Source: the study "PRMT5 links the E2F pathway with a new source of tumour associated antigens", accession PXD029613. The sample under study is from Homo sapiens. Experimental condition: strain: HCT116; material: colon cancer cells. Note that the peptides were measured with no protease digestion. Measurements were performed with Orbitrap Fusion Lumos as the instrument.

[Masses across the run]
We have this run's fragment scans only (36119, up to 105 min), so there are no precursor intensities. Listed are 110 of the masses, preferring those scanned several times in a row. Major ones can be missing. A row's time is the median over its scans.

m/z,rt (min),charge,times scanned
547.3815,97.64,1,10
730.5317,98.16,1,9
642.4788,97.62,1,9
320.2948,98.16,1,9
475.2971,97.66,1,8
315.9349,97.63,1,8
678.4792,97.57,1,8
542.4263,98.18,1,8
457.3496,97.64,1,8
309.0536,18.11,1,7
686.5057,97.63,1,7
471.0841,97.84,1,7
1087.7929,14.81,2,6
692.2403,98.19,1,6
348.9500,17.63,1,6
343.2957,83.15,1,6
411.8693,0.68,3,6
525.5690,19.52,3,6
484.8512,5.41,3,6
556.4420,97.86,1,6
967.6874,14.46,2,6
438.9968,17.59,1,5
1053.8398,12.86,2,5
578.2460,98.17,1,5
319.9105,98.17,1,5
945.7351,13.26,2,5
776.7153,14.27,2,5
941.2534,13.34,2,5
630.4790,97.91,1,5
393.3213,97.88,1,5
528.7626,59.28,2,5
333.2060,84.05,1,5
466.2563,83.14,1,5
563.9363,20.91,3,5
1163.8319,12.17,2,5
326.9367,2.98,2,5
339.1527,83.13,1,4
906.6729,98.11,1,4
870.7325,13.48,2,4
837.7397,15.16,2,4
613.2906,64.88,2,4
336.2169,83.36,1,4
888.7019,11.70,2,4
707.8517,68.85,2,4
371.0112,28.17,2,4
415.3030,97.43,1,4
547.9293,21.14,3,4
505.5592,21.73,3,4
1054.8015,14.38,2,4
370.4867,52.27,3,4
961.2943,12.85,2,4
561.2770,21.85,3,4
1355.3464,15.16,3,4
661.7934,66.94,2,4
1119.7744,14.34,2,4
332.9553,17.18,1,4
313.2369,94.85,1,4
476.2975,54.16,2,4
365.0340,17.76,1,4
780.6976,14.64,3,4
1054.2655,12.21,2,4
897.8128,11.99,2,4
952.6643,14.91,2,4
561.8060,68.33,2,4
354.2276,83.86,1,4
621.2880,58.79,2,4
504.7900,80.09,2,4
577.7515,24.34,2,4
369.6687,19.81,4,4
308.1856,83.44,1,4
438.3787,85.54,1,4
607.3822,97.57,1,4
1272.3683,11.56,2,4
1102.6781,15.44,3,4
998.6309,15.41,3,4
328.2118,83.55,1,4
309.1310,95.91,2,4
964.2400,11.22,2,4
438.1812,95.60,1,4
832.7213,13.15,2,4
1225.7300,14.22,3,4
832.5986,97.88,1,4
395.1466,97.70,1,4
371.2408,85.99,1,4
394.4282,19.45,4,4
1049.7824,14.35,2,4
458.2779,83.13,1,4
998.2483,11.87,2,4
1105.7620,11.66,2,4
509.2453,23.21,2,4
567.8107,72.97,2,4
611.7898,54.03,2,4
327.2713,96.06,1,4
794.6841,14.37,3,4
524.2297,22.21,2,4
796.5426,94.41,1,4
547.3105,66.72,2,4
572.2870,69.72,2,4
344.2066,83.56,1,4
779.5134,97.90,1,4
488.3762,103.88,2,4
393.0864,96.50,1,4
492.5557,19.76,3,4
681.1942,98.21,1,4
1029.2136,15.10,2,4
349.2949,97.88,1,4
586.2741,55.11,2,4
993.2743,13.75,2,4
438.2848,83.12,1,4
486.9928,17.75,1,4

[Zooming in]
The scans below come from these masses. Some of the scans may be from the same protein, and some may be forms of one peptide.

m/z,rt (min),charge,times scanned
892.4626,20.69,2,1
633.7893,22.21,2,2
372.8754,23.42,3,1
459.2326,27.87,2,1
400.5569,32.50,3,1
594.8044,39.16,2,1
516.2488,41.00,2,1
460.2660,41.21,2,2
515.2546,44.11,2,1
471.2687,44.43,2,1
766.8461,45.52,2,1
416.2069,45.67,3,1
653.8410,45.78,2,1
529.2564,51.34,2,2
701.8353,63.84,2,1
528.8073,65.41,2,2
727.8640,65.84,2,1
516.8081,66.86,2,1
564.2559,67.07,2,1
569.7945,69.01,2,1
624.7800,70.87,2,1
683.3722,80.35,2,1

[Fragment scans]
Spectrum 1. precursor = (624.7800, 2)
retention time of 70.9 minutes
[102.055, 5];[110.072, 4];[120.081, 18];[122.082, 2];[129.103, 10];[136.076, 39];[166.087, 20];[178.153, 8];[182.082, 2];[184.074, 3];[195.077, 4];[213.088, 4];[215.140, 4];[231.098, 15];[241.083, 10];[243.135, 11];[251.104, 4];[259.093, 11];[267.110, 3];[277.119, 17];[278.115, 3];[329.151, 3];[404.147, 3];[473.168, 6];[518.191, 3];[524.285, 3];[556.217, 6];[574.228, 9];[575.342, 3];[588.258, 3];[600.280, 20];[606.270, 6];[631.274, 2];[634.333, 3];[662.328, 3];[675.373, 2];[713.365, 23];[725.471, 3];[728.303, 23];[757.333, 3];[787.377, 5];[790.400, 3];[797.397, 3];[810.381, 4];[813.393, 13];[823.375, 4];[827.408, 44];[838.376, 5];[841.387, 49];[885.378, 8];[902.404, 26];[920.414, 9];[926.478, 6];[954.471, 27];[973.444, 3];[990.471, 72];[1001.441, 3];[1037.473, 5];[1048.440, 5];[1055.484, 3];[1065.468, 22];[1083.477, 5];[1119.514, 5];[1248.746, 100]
Peaks accounted for:
* 166.09 = y1 +F
* 329.15 = y2 +Y
* 600.28 = y4 +RD
* 713.37 = y5 +L
* 827.41 = y6 +N
* 990.47 = y7 +Y
* 1119.51 = y8 +E
* 259.09 = b2 +EE
* 920.41 = b7
* 1083.48 = b8 +Y
* 810.38 = y6-NH3
* 973.44 = y7-NH3
* 241.08 = b2-H2O
* 404.15 = b3-H2O
* 518.19 = b4-H2O
* 631.27 = b5-H2O
* 787.38 = b6-H2O
* 902.40 = b7-H2O
* 1065.47 = b8-H2O
* 102.06 = a1
* 231.10 = a2
* 1055.48 = a8
* 278.12 = int(YN)
* 120.08 = F immonium
* 136.08 = Y immonium
Leading candidate: EEYNLRDYF [secure]
Protein: Heterogeneous nuclear ribonucleoprotein A3 (HNRNPA3, P51991)

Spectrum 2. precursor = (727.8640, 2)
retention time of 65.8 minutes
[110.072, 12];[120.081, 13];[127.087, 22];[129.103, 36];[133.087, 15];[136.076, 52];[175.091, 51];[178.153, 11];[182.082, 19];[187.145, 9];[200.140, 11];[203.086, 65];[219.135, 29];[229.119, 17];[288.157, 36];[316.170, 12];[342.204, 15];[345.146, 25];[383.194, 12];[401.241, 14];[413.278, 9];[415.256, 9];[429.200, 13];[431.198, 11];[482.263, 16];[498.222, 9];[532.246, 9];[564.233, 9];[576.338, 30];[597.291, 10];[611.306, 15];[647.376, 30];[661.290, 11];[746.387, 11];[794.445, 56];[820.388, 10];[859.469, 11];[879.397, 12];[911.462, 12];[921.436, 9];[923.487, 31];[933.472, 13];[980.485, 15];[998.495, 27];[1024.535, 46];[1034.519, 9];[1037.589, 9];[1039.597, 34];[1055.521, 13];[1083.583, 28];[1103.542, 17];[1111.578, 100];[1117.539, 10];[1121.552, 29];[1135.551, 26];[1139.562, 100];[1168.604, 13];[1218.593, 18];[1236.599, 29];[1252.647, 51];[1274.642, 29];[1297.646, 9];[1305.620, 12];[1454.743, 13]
Peaks accounted for:
* 219.14 = y2 +SL
* 576.34 = y5 +KQT
* 647.38 = y6 +A
* 794.45 = y7 +F
* 923.49 = y8 +E
* 1024.54 = y9 +T
* 1139.56 = y10 +D
* 1252.65 = y11 +I
* 203.09 = b2 +AM
* 316.17 = b3 +I
* 431.20 = b4 +D
* 532.25 = b5 +T
* 661.29 = b6 +E
* 879.40 = b8 +FA
* 1135.55 = b10 +KQ
* 1236.60 = b11 +T
* 1121.55 = y10-H2O
* 1117.54 = b10-H2O
* 1218.59 = b11-H2O
* 1305.62 = b12-H2O
* 175.09 = a2
* 200.14 = int(AK)
* 229.12 = int(ID)
* 120.08 = F immonium
Leading candidate: AMIDTEFAKQTSL [secure]
Protein: TGF-beta-activated kinase 1 and MAP3K7-binding protein 1 (TAB1, Q15750)

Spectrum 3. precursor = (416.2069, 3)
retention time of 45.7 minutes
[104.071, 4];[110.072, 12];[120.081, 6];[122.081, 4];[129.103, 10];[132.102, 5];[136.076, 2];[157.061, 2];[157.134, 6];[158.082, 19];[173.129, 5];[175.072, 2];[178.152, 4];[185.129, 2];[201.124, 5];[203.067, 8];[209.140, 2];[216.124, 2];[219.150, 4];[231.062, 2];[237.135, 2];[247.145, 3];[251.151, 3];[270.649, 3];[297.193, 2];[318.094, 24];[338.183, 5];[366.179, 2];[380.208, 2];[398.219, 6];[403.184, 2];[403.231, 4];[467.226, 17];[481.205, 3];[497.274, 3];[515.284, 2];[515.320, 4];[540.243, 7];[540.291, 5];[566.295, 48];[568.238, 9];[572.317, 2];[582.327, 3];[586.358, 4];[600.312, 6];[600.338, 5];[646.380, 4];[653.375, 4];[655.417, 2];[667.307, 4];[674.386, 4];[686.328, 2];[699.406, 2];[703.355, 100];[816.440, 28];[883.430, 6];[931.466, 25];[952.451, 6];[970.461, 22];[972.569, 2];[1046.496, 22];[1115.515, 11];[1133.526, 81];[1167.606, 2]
Peaks accounted for:
* 338.18 = y2 +RY
* 467.23 = y3 +E
* 566.30 = y4 +V
* 703.36 = y5 +H
* 816.44 = y6 +L
* 931.47 = y7 +D
* 1046.50 = y8 +D
* 1133.53 = y9 +S
* 201.12 = b2 +LS
* 686.33 = y5-NH3
* 1115.52 = y9-H2O
* 173.13 = a2
* 175.07 = int(SD-CO)
* 203.07 = int(SD)
* 209.14 = int(HV-CO)
* 231.06 = int(DD)
* 237.14 = int(HV)
* 251.15 = int(LH)
* 318.09 = int(SDD)
* 366.18 = int(DLH)
* 481.21 = int(DDLH)
* 110.07 = H immonium
* 136.08 = Y immonium
Leading candidate: LSDDLHVERY [secure]
Protein: Large ribosomal subunit protein mL55 (MRPL55, Q7Z7F7)

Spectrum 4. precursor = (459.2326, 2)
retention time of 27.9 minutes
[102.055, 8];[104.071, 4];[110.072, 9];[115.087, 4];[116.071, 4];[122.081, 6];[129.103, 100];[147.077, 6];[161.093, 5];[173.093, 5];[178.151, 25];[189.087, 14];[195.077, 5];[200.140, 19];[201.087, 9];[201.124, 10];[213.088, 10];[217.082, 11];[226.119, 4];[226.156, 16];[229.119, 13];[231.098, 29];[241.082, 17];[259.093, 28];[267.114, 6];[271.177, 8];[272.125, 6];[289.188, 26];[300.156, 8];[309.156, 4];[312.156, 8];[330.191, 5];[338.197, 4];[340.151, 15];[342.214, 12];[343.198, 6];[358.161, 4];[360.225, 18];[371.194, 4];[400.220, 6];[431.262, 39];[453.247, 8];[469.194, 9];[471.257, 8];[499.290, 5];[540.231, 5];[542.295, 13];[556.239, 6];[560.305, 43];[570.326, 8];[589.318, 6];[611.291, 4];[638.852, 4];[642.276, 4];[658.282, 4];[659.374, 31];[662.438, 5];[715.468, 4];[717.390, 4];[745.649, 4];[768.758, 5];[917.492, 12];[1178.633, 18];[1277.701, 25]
Peaks accounted for:
* 161.09 = y2 +AA
* 289.19 = y3 +K
* 360.23 = y4 +A
* 431.26 = y5 +A
* 560.31 = y6 +E
* 659.37 = y7 +V
* 330.19 = y7²⁺
* 259.09 = b2 +EE
* 358.16 = b3 +V
* 271.18 = y3-H2O
* 342.21 = y4-H2O
* 343.20 = y4-NH3
* 542.30 = y6-H2O
* 241.08 = b2-H2O
* 340.15 = b3-H2O
* 469.19 = b4-H2O
* 540.23 = b5-H2O
* 102.06 = a1
* 231.10 = a2
* 272.13 = int(EAA)
* 300.16 = int(VEA)
* 371.19 = int(VEAA)
* 400.22 = int(EAAK)
Leading candidate: EEVEAAKAA [secure]
Protein: UBX domain-containing protein 4 (UBXN4, Q92575)

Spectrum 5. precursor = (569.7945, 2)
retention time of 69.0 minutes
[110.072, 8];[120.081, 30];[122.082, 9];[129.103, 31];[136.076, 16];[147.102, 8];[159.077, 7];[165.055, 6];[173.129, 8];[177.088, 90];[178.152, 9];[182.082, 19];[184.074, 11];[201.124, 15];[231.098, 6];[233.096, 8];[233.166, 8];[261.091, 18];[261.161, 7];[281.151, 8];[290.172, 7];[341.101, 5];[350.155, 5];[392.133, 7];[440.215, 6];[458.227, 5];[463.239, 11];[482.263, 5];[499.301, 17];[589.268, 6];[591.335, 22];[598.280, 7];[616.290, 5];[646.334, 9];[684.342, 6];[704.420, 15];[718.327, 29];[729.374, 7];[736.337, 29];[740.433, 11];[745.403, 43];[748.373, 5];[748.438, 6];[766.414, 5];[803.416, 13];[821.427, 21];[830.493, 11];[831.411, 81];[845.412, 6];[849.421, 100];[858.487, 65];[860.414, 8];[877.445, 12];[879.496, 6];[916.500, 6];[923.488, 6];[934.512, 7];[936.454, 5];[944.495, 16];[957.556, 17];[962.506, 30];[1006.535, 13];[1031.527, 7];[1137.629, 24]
Peaks accounted for:
* 177.09 = y2 +SA
* 290.17 = y3 +I
* 458.23 = b4
* 589.27 = b5 +M
* 736.34 = b6 +F
* 849.42 = b7 +L
* 962.51 = b8 +I
* 159.08 = y2-H2O
* 440.22 = b4-H2O
* 718.33 = b6-H2O
* 831.41 = b7-H2O
* 944.50 = b8-H2O
* 1031.53 = b9-H2O
* 231.10 = a2
* 821.43 = a7
* 934.51 = a8
* 173.13 = int(IS-CO)
* 201.12 = int(IS)
* 233.17 = int(FL-CO)
* 261.16 = int(FL)
* 350.16 = int(AMF)
* 463.24 = int(AMFL)
* 120.08 = F immonium
Leading candidate: EEKAMFLISA [secure]
Protein: Rho guanine nucleotide exchange factor 18 (ARHGEF18, Q6ZSZ5)

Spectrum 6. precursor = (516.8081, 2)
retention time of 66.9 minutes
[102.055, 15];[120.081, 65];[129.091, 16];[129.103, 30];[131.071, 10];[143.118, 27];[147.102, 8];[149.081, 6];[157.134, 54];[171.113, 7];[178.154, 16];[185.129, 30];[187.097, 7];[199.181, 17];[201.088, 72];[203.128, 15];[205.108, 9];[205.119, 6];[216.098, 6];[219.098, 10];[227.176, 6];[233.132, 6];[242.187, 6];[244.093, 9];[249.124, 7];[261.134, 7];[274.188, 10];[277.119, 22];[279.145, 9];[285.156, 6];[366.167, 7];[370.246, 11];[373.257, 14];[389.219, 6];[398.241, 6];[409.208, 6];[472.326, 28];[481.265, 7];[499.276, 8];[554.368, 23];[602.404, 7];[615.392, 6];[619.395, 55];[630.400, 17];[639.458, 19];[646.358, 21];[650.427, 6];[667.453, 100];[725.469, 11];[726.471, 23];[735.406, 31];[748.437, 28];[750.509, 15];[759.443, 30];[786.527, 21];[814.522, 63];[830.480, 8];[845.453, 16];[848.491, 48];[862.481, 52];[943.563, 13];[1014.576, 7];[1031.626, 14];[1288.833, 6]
Peaks accounted for:
* 219.10 = y2 +EA
* 366.17 = y3 +F
* 735.41 = y6 +KQL
* 848.49 = y7 +I
* 185.13 = b2 +AL
* 554.37 = b5 +IKQ
* 667.45 = b6 +L
* 814.52 = b7 +F
* 943.56 = b8 +E
* 201.09 = y2-H2O
* 830.48 = y7-H2O
* 650.43 = b6-NH3
* 157.13 = a2
* 639.46 = a6
* 786.53 = a7
* 199.18 = int(LI-CO)
* 227.18 = int(LI)
* 242.19 = int(IK)
* 249.12 = int(FE-CO)
* 277.12 = int(FE)
* 370.25 = int(IKQ)
* 389.22 = int(QLF)
* 102.06 = E immonium
* 120.08 = F immonium
Leading candidate: ALIKQLFEA [secure]
Protein: Suppressor APC domain-containing protein 2 (SAPCD2, Q86UD0)

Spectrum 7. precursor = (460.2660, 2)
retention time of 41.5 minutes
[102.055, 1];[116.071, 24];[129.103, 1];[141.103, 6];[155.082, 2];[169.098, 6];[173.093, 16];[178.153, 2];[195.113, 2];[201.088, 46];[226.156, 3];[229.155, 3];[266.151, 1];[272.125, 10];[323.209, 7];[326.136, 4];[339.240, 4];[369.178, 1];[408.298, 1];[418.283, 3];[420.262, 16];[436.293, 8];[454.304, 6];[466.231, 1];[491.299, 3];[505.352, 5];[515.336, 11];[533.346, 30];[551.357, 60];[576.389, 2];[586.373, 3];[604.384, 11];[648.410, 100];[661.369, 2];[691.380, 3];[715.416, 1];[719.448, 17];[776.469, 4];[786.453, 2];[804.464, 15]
Peaks accounted for:
* 116.07 = y1 +P
* 229.16 = y2 +I
* 454.30 = y4 +PK
* 551.36 = y5 +P
* 648.41 = y6 +P
* 719.45 = y7 +A
* 201.09 = b2 +AE
* 272.13 = b3 +A
* 369.18 = b4 +P
* 466.23 = b5 +P
* 691.38 = b7 +PK
* 804.46 = b8 +I
* 339.24 = y3-H2O
* 436.29 = y4-H2O
* 786.45 = b8-H2O
* 173.09 = a2
* 776.47 = a8
* 141.10 = int(AP-CO)
* 169.10 = int(AP)
* 195.11 = int(PP)
* 226.16 = int(PK)
* 266.15 = int(APP)
* 323.21 = int(PPK)
* 420.26 = int(PPPK)
* 533.35 = int(PPPKI)
* 102.06 = E immonium
Leading candidate: AEAPPPKIP [secure]
Protein: Mitogen-activated protein kinase 8 (MAPK8, P45983)

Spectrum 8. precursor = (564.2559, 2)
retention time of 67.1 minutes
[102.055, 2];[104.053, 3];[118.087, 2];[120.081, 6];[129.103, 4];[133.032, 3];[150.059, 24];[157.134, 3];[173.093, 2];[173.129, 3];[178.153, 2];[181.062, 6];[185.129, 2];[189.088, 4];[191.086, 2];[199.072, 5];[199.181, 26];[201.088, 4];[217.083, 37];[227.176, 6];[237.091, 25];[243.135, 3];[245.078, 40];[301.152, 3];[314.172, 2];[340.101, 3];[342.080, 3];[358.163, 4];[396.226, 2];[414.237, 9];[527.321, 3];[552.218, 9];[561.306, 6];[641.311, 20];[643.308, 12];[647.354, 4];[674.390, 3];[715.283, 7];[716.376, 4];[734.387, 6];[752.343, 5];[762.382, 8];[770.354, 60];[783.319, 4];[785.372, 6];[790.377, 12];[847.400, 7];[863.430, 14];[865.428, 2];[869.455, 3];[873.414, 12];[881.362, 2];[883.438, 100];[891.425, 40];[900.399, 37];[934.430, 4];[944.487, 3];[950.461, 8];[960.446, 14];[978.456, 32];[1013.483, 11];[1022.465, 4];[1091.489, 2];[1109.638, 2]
Peaks accounted for:
* 150.06 = y1 +M
* 237.09 = y2 +S
* 641.31 = y5 +RFT
* 770.35 = y6 +E
* 883.44 = y7 +L
* 245.08 = b2 +DE
* 358.16 = b3 +L
* 643.31 = b5 +ER
* 790.38 = b6 +F
* 891.43 = b7 +T
* 978.46 = b8 +S
* 752.34 = y6-H2O
* 865.43 = y7-H2O
* 873.41 = b7-H2O
* 960.45 = b8-H2O
* 217.08 = a2
* 762.38 = a6
* 863.43 = a7
* 950.46 = a8
* 189.09 = int(TS)
* 243.14 = int(EL)
* 102.06 = E immonium
* 104.05 = M immonium
* 120.08 = F immonium
Leading candidate: DELERFTSM [secure]
Protein: Protein diaphanous homolog 1 (DIAPH1, O60610)

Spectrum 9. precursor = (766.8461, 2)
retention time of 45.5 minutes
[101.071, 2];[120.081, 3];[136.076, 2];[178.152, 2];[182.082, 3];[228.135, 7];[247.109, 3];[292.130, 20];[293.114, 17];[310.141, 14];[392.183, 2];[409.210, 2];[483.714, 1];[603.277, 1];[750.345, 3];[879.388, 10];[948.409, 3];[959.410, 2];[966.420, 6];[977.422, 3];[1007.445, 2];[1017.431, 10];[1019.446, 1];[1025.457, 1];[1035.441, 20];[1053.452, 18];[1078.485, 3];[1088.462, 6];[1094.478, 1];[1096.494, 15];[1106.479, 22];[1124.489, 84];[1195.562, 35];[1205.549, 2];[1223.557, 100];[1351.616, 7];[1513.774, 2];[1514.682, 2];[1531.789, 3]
Peaks accounted for:
* 182.08 = y1 +Y
* 310.14 = y2 +Q
* 409.21 = y3 +V
* 750.35 = b6
* 879.39 = b7 +E
* 966.42 = b8 +S
* 483.71 = b8²⁺
* 1053.45 = b9 +S
* 1124.49 = b10 +A
* 1223.56 = b11 +V
* 1351.62 = b12 +Q
* 292.13 = y2-H2O
* 293.11 = y2-NH3
* 392.18 = y3-NH3
* 948.41 = b8-H2O
* 1035.44 = b9-H2O
* 1106.48 = b10-H2O
* 1205.55 = b11-H2O
* 1025.46 = a9
* 1096.49 = a10
* 1195.56 = a11
* 228.14 = int(VQ)
* 101.07 = Q immonium
* 120.08 = F immonium
* 136.08 = Y immonium
Leading candidate: FSERTEESSAVQY [secure]
Protein: Histone-arginine methyltransferase CARM1 (CARM1, Q86X55)

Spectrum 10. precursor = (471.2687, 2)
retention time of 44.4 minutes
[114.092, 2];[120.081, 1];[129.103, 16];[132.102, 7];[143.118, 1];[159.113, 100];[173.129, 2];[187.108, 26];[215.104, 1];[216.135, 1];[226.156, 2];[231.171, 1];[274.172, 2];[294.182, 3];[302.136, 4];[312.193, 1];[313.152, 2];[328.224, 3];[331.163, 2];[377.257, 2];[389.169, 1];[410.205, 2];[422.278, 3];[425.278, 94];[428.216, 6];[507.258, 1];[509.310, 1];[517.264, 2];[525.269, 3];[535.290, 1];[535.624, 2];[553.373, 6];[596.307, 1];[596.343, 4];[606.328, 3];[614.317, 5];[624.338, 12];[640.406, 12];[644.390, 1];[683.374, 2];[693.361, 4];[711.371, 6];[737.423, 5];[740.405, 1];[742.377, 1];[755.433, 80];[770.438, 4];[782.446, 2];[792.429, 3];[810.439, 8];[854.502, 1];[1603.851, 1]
Peaks accounted for:
* 132.10 = y1 +I
* 231.17 = y2 +V
* 328.22 = y3 +P
* 425.28 = y4 +P
* 553.37 = y5 +K
* 640.41 = y6 +S
* 755.43 = y7 +D
* 854.50 = y8 +V
* 187.11 = b2 +SV
* 302.14 = b3 +D
* 389.17 = b4 +S
* 517.26 = b5 +K
* 614.32 = b6 +P
* 711.37 = b7 +P
* 810.44 = b8 +V
* 114.09 = y1-H2O
* 312.19 = y6-NH3²⁺
* 737.42 = y7-H2O
* 596.31 = b6-H2O
* 693.36 = b7-H2O
* 792.43 = b8-H2O
* 159.11 = a2
* 683.37 = a7
* 782.45 = a8
* 215.10 = int(VD)
* 216.14 = int(SK)
* 226.16 = int(KP)
* 294.18 = int(PPV)
* 313.15 = int(DSK-H2O)
* 331.16 = int(DSK)
* 422.28 = int(KPPV)
* 428.22 = int(DSKP)
Leading candidate: SVDSKPPVI [secure]
Protein: Rho guanine nucleotide exchange factor 18 (ARHGEF18, Q6ZSZ5)

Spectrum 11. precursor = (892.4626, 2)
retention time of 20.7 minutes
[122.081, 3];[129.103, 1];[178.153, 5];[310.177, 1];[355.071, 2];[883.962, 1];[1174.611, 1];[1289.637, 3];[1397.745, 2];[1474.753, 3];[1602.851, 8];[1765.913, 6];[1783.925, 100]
Peaks accounted for:
* 310.18 = y2 +KY
* 1397.75 = y13
* 1174.61 = b11
* 1289.64 = b12 +D
* 1474.75 = b14 +GK
* 1602.85 = b15 +K
* 1783.93 = p
Leading candidate: (ac)-SEKSGQSTKAKDGKKY [probable]
Protein: Protein PRRC2C (PRRC2C, Q9Y520)

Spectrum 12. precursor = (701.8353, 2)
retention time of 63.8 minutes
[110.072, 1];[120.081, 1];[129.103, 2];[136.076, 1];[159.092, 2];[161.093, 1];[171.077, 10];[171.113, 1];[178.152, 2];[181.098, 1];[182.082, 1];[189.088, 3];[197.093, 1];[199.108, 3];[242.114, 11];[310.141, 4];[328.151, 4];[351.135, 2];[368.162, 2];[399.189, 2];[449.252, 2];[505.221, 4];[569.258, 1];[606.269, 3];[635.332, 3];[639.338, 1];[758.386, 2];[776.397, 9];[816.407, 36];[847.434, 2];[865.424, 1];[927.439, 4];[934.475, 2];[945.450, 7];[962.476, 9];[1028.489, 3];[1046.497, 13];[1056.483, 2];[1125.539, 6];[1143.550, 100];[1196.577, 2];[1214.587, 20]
Peaks accounted for:
* 182.08 = y1 +Y
* 368.16 = y2 +W
* 505.22 = y3 +H
* 606.27 = y4 +T
* 816.41 = y6 +PL
* 945.45 = y7 +E
* 1046.50 = y8 +T
* 1143.55 = y9 +P
* 1214.59 = y10 +A
* 189.09 = b2 +ST
* 927.44 = y7-H2O
* 1028.49 = y8-H2O
* 1125.54 = y9-H2O
* 1196.58 = y10-H2O
* 171.08 = b2-H2O
* 242.11 = b3-H2O
* 569.26 = b6-H2O
* 161.09 = a2
* 171.11 = int(PT-CO)
* 181.10 = int(PT-H2O)
* 199.11 = int(PT)
* 310.14 = int(PTE-H2O)
* 328.15 = int(PTE)
* 399.19 = int(APTE)
* 449.25 = int(PLTH)
* 635.33 = int(PLTHW)
* 639.34 = int(PTEPLT)
* 110.07 = H immonium
* 136.08 = Y immonium
* 159.09 = W immonium
Leading candidate: STAPTEPLTHWY [secure]
Protein: Histone-arginine methyltransferase CARM1 (CARM1, Q86X55)

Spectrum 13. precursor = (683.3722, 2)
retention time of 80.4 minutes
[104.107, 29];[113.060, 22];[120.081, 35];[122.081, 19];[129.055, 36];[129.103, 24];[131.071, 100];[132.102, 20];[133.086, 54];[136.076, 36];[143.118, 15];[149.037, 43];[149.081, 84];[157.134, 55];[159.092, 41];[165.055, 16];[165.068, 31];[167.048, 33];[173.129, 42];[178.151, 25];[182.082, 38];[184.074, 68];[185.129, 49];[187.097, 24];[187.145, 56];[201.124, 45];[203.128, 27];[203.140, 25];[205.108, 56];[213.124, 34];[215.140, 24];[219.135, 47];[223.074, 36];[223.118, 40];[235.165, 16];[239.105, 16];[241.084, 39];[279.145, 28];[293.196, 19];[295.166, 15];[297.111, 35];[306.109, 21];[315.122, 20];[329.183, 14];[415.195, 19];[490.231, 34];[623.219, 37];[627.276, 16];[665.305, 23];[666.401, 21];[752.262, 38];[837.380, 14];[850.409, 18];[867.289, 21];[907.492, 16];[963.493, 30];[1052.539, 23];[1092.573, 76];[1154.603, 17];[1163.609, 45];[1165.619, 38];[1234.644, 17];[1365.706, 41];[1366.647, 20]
Peaks accounted for:
* 132.10 = y1 +L
* 203.14 = y2 +A
* 1052.54 = y11
* 1165.62 = y12 +L
* 201.12 = b2 +SL
* 907.49 = b8
* 1092.57 = b11 +GGA
* 1163.61 = b12 +A
* 1234.64 = b13 +A
* 185.13 = y2-H2O
* 173.13 = a2
Leading candidate: SLLDVEHLGGAAAL [probable]
Protein: HEAT repeat-containing protein 3 (HEATR3, Q7Z4Q2)

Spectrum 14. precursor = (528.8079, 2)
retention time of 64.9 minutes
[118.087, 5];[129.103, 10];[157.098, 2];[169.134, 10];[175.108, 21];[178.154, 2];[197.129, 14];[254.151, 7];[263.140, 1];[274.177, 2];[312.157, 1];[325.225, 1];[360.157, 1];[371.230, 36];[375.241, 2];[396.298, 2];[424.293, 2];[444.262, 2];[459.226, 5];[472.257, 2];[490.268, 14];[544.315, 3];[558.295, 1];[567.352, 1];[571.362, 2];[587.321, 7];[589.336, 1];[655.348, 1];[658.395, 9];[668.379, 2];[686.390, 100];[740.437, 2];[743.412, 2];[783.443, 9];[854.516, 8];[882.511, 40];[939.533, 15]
Peaks accounted for:
* 118.09 = y1 +V
* 175.11 = y2 +G
* 274.18 = y3 +V
* 371.23 = y4 +P
* 567.35 = y6 +PV
* 375.24 = b3 +KVF
* 490.27 = b4 +D
* 587.32 = b5 +P
* 686.39 = b6 +V
* 783.44 = b7 +P
* 882.51 = b8 +V
* 939.53 = b9 +G
* 157.10 = y2-H2O
* 472.26 = b4-H2O
* 668.38 = b6-H2O
* 658.40 = a6
* 854.52 = a8
* 169.13 = int(PV-CO)
* 197.13 = int(PV)
* 254.15 = int(PVG)
* 312.16 = int(DPV)
* 360.16 = int(FDP)
* 459.23 = int(VFDP)
Leading candidate: KVFDPVPVGV [secure]
Protein: ATP-dependent RNA helicase A (DHX9, Q08211)

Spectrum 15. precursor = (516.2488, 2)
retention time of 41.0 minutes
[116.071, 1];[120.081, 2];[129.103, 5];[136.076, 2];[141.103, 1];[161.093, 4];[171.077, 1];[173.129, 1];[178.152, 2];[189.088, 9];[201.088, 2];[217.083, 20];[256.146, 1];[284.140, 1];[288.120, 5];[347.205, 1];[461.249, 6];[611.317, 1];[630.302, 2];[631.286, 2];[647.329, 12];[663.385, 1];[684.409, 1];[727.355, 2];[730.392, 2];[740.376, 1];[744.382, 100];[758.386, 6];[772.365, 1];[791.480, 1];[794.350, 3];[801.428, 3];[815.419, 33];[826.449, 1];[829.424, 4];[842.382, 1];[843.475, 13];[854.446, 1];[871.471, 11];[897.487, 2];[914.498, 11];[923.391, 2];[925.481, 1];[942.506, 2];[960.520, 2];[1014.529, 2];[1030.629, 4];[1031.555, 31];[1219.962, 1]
Peaks accounted for:
* 347.21 = y3 +TRA
* 461.25 = y4 +N
* 647.33 = y5 +W
* 744.38 = y6 +P
* 815.42 = y7 +A
* 217.08 = b2 +SE
* 288.12 = b3 +A
* 630.30 = y5-NH3
* 727.36 = y6-NH3
* 189.09 = a2
* 201.09 = int(EA)
* 256.15 = int(PW-CO)
* 284.14 = int(PW)
Leading candidate: SEAPWNTRA [secure]
Protein: Actin-like protein 6A (ACTL6A, O96019) (or a close relative)

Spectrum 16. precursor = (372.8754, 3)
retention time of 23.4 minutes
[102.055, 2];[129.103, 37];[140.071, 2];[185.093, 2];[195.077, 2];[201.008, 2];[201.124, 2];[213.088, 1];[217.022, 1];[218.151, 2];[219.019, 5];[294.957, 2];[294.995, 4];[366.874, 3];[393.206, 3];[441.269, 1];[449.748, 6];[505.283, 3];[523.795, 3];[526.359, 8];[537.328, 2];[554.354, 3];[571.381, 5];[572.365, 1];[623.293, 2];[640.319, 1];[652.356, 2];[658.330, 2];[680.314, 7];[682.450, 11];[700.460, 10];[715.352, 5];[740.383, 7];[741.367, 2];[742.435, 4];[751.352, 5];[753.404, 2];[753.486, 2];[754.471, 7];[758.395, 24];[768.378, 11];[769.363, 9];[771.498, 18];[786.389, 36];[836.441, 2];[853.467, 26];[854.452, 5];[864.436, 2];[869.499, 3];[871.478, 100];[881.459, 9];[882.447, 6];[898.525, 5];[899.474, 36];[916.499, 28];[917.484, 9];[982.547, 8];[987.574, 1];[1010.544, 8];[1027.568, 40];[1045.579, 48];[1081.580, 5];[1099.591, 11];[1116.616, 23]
Peaks accounted for:
* 218.15 = y2 +KA
* 771.50 = y7
* 987.57 = y9 +TD
* 658.33 = b5
* 715.35 = b6 +G
* 786.39 = b7 +A
* 899.47 = b8 +L
* 1027.57 = b9 +K
* 201.12 = y2-NH3
* 754.47 = y7-NH3
* 869.50 = y8-NH3
* 213.09 = b2-H2O
* 640.32 = b5-H2O
* 768.38 = b7-H2O
* 769.36 = b7-NH3
* 881.46 = b8-H2O
* 882.45 = b8-NH3
* 1010.54 = b9-NH3
* 505.28 = b9-H2O²⁺
* 102.06 = a1
* 758.40 = a7
* 871.48 = a8
* 366.87 = p-H2O³⁺
* 1116.62 = p
* 441.27 = int(RRGA)
Leading candidate: ETDRRGALKA [secure]
Protein: Targeting protein for Xklp2 (TPX2, Q9ULW0)

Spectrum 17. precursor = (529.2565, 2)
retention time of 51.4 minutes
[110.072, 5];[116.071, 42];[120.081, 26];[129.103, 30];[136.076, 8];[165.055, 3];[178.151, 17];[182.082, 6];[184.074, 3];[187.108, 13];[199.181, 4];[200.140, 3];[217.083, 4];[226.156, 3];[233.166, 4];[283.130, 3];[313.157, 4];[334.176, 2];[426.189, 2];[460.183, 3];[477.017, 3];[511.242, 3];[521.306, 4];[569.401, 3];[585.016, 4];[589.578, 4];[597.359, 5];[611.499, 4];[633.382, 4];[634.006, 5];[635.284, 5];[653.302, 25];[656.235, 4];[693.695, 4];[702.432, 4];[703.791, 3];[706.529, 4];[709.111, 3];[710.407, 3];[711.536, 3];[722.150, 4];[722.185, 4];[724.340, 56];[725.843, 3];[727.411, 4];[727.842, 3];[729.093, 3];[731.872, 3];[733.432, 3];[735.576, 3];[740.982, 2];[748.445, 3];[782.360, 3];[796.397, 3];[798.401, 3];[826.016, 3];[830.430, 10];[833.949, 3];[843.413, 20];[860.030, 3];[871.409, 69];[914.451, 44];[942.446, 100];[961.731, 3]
Peaks accounted for:
* 116.07 = y1 +P
* 187.11 = y2 +A
* 334.18 = y3 +F
* 653.30 = b5
* 724.34 = b6 +A
* 871.41 = b7 +F
* 942.45 = b8 +A
* 843.41 = a7
* 914.45 = a8
* 120.08 = F immonium
Leading candidate: (pyro)-QEQRQAFAP [secure]
Protein: Protein regulator of cytokinesis 1 (PRC1, O43663)

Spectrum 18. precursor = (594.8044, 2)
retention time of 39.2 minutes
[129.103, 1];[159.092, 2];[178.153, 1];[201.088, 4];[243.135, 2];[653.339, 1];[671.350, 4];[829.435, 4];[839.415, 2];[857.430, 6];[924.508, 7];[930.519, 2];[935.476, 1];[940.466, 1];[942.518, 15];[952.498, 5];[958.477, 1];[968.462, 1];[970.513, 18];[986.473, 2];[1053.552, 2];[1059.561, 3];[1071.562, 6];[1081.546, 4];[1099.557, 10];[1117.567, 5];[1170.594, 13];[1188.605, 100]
Peaks accounted for:
* 930.52 = y7
* 1059.56 = y8 +E
* 671.35 = b5
* 857.43 = b6 +W
* 970.51 = b7 +L
* 1099.56 = b8 +E
* 201.09 = y2-H2O
* 653.34 = b5-H2O
* 839.42 = b6-H2O
* 952.50 = b7-H2O
* 1081.55 = b8-H2O
* 829.44 = a6
* 942.52 = a7
* 1071.56 = a8
* 1188.61 = p
* 159.09 = W immonium
Leading candidate: EERKQWLEA [secure]
Protein: Rho GTPase-activating protein 10 (ARHGAP10, A1A4S6)

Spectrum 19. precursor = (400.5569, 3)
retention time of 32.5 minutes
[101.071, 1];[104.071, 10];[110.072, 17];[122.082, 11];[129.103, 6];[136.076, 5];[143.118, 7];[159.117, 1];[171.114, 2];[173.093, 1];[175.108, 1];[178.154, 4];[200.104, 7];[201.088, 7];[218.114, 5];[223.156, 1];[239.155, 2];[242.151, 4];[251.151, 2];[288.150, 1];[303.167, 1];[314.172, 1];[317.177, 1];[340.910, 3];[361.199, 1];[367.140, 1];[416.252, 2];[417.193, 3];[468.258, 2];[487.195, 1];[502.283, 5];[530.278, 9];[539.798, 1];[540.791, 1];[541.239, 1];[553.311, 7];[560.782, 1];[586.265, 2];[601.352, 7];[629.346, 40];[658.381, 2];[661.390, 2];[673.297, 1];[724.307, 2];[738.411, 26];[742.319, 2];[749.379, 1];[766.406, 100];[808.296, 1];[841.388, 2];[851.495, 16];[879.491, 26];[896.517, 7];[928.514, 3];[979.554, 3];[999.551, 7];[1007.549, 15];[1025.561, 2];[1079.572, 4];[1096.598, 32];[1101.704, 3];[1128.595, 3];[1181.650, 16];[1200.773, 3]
Peaks accounted for: none made
Leading candidate: none found

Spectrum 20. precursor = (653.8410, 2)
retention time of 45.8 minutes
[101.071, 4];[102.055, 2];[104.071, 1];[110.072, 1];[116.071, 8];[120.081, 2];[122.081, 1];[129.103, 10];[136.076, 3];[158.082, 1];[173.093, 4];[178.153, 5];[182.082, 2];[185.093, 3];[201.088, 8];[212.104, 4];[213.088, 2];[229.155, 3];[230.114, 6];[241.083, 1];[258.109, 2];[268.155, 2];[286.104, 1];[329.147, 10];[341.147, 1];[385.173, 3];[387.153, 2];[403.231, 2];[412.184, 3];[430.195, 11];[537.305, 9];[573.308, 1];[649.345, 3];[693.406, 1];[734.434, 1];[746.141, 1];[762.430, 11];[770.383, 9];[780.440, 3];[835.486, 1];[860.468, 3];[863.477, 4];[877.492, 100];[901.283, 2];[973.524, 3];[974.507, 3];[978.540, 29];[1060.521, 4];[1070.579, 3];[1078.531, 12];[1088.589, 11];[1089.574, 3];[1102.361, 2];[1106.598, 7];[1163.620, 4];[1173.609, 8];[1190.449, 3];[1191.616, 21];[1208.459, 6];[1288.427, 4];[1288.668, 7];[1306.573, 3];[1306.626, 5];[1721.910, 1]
Peaks accounted for:
* 116.07 = y1 +P
* 229.16 = y2 +L
* 537.31 = y5 +PPN
* 693.41 = y6 +R
* 780.44 = y7 +S
* 877.49 = y8 +P
* 978.54 = y9 +T
* 1106.60 = y10 +Q
* 201.09 = b2 +AE
* 329.15 = b3 +Q
* 430.20 = b4 +T
* 770.38 = b7 +PSR
* 1078.53 = b10 +PPN
* 1191.62 = b11 +L
* 762.43 = y7-H2O
* 860.47 = y8-NH3
* 1088.59 = y10-H2O
* 1089.57 = y10-NH3
* 412.18 = b4-H2O
* 1060.52 = b10-H2O
* 1173.61 = b11-H2O
* 173.09 = a2
* 1163.62 = a11
* 185.09 = int(PS)
* 212.10 = int(PN)
* 230.11 = int(QT)
* 258.11 = int(EQ)
* 649.35 = int(PSRPPN)
* 101.07 = Q immonium
* 102.06 = E immonium
Leading candidate: AEQTPSRPPNLP [secure]
Protein: B-cell CLL/lymphoma 9-like protein (BCL9L, Q86UU0)

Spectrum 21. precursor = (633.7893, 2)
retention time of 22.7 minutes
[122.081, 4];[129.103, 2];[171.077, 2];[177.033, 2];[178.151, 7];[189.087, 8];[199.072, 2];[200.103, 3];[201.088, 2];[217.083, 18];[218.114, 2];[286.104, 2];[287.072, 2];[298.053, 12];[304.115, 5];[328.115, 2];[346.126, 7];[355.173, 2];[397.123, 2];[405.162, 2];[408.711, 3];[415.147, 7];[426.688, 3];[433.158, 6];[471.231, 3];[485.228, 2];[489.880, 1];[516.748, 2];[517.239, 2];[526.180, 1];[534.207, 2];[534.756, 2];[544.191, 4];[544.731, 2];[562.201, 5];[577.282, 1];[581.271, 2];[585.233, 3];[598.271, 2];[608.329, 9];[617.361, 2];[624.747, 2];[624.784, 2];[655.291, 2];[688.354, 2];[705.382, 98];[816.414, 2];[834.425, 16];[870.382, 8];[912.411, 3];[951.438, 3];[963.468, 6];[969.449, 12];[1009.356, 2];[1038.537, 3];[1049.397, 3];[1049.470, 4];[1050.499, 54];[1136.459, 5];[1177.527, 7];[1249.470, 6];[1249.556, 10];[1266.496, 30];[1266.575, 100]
Peaks accounted for:
* 218.11 = y2 +QA
* 355.17 = y3 +H
* 608.33 = y5 +PR
* 705.38 = y6 +P
* 834.43 = y7 +E
* 963.47 = y8 +E
* 1050.50 = y9 +S
* 217.08 = b2 +SE
* 304.12 = b3 +S
* 433.16 = b4 +E
* 562.20 = b5 +E
* 912.41 = b8 +PPR
* 1049.47 = b9 +H
* 1177.53 = b10 +Q
* 200.10 = y2-H2O
* 201.09 = y2-NH3
* 688.35 = y6-NH3
* 816.41 = y7-H2O
* 408.71 = y7-H2O²⁺
* 516.75 = y9-H2O²⁺
* 517.24 = y9-NH3²⁺
* 581.27 = y10-H2O²⁺
* 199.07 = b2-H2O
* 286.10 = b3-H2O
* 415.15 = b4-H2O
* 544.19 = b5-H2O
* 189.09 = a2
* 405.16 = a4
* 534.21 = a5
* 624.78 = p-H2O²⁺
* 1266.58 = p
* 328.12 = int(ESE-H2O)
* 346.13 = int(ESE)
Leading candidate: SESEEPPRHQA [secure]
Protein: Protein IWS1 homolog (IWS1, Q96ST2)

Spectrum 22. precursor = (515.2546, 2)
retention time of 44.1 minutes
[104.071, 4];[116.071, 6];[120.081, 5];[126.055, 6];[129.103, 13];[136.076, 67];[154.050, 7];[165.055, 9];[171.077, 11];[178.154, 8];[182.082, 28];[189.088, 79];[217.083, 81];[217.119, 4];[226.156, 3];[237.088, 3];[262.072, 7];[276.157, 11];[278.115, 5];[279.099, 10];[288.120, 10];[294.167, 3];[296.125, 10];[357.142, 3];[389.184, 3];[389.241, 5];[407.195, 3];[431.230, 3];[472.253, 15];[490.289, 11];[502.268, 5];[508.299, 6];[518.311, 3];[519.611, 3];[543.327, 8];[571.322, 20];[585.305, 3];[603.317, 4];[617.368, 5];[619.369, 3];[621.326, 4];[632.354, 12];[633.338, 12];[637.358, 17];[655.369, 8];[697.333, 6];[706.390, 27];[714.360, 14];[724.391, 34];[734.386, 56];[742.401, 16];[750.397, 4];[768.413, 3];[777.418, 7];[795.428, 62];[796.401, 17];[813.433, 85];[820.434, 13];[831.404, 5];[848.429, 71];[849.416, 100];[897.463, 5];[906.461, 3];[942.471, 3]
Peaks accounted for:
* 182.08 = y1 +Y
* 296.13 = y2 +N
* 714.36 = y5 +RVY
* 813.43 = y6 +V
* 942.47 = y7 +E
* 217.08 = b2 +SE
* 472.25 = b4 +VR
* 571.32 = b5 +V
* 734.39 = b6 +Y
* 848.43 = b7 +N
* 278.12 = y2-H2O
* 279.10 = y2-NH3
* 697.33 = y5-NH3
* 796.40 = y6-NH3
* 831.40 = b7-NH3
* 189.09 = a2
* 543.33 = a5
* 706.39 = a6
* 820.43 = a7
* 518.31 = int(VRVY)
* 136.08 = Y immonium
Leading candidate: SEVRVYNY [secure]
Protein: Mediator of RNA polymerase II transcription subunit 14 (MED14, O60244)

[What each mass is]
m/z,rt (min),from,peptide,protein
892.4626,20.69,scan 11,(ac)-SEKSGQSTKAKDGKKY,PRRC2C
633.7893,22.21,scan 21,SESEEPPRHQA,IWS1
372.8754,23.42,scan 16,ETDRRGALKA,TPX2
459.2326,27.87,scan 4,EEVEAAKAA,UBXN4
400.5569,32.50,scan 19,unassigned,-
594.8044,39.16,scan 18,EERKQWLEA,ARHGAP10
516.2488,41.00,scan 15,SEAPWNTRA,ACTL6A (or a close relative)
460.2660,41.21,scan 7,AEAPPPKIP,MAPK8
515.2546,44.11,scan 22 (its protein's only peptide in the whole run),SEVRVYNY,MED14 (rests on one peptide)
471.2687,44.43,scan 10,SVDSKPPVI,ARHGEF18
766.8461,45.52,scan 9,FSERTEESSAVQY,CARM1
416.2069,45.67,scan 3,LSDDLHVERY,MRPL55
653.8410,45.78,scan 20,AEQTPSRPPNLP,BCL9L
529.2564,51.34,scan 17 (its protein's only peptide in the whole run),(pyro)-QEQRQAFAP,PRC1 (rests on one peptide)
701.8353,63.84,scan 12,STAPTEPLTHWY,CARM1
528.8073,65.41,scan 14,KVFDPVPVGV,DHX9
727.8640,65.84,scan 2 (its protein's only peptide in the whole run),AMIDTEFAKQTSL,TAB1 (rests on one peptide)
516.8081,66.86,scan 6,ALIKQLFEA,SAPCD2
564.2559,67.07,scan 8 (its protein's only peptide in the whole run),DELERFTSM,DIAPH1 (rests on one peptide)
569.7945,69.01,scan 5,EEKAMFLISA,ARHGEF18
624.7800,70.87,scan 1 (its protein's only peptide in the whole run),EEYNLRDYF,HNRNPA3 (rests on one peptide)
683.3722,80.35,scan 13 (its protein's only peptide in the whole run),SLLDVEHLGGAAAL,HEATR3 (rests on one peptide)

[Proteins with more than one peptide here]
- Scans 5 and 10: 2 peptides of Rho guanine nucleotide exchange factor 18 (ARHGEF18, Q6ZSZ5). These scans cover residues 726-734 and 747-756 of its 1361 residues.
- Scans 9 and 12: 2 peptides of Histone-arginine methyltransferase CARM1 (CARM1, Q86X55). These scans cover residues 137-149 and 405-416 of its 608 residues.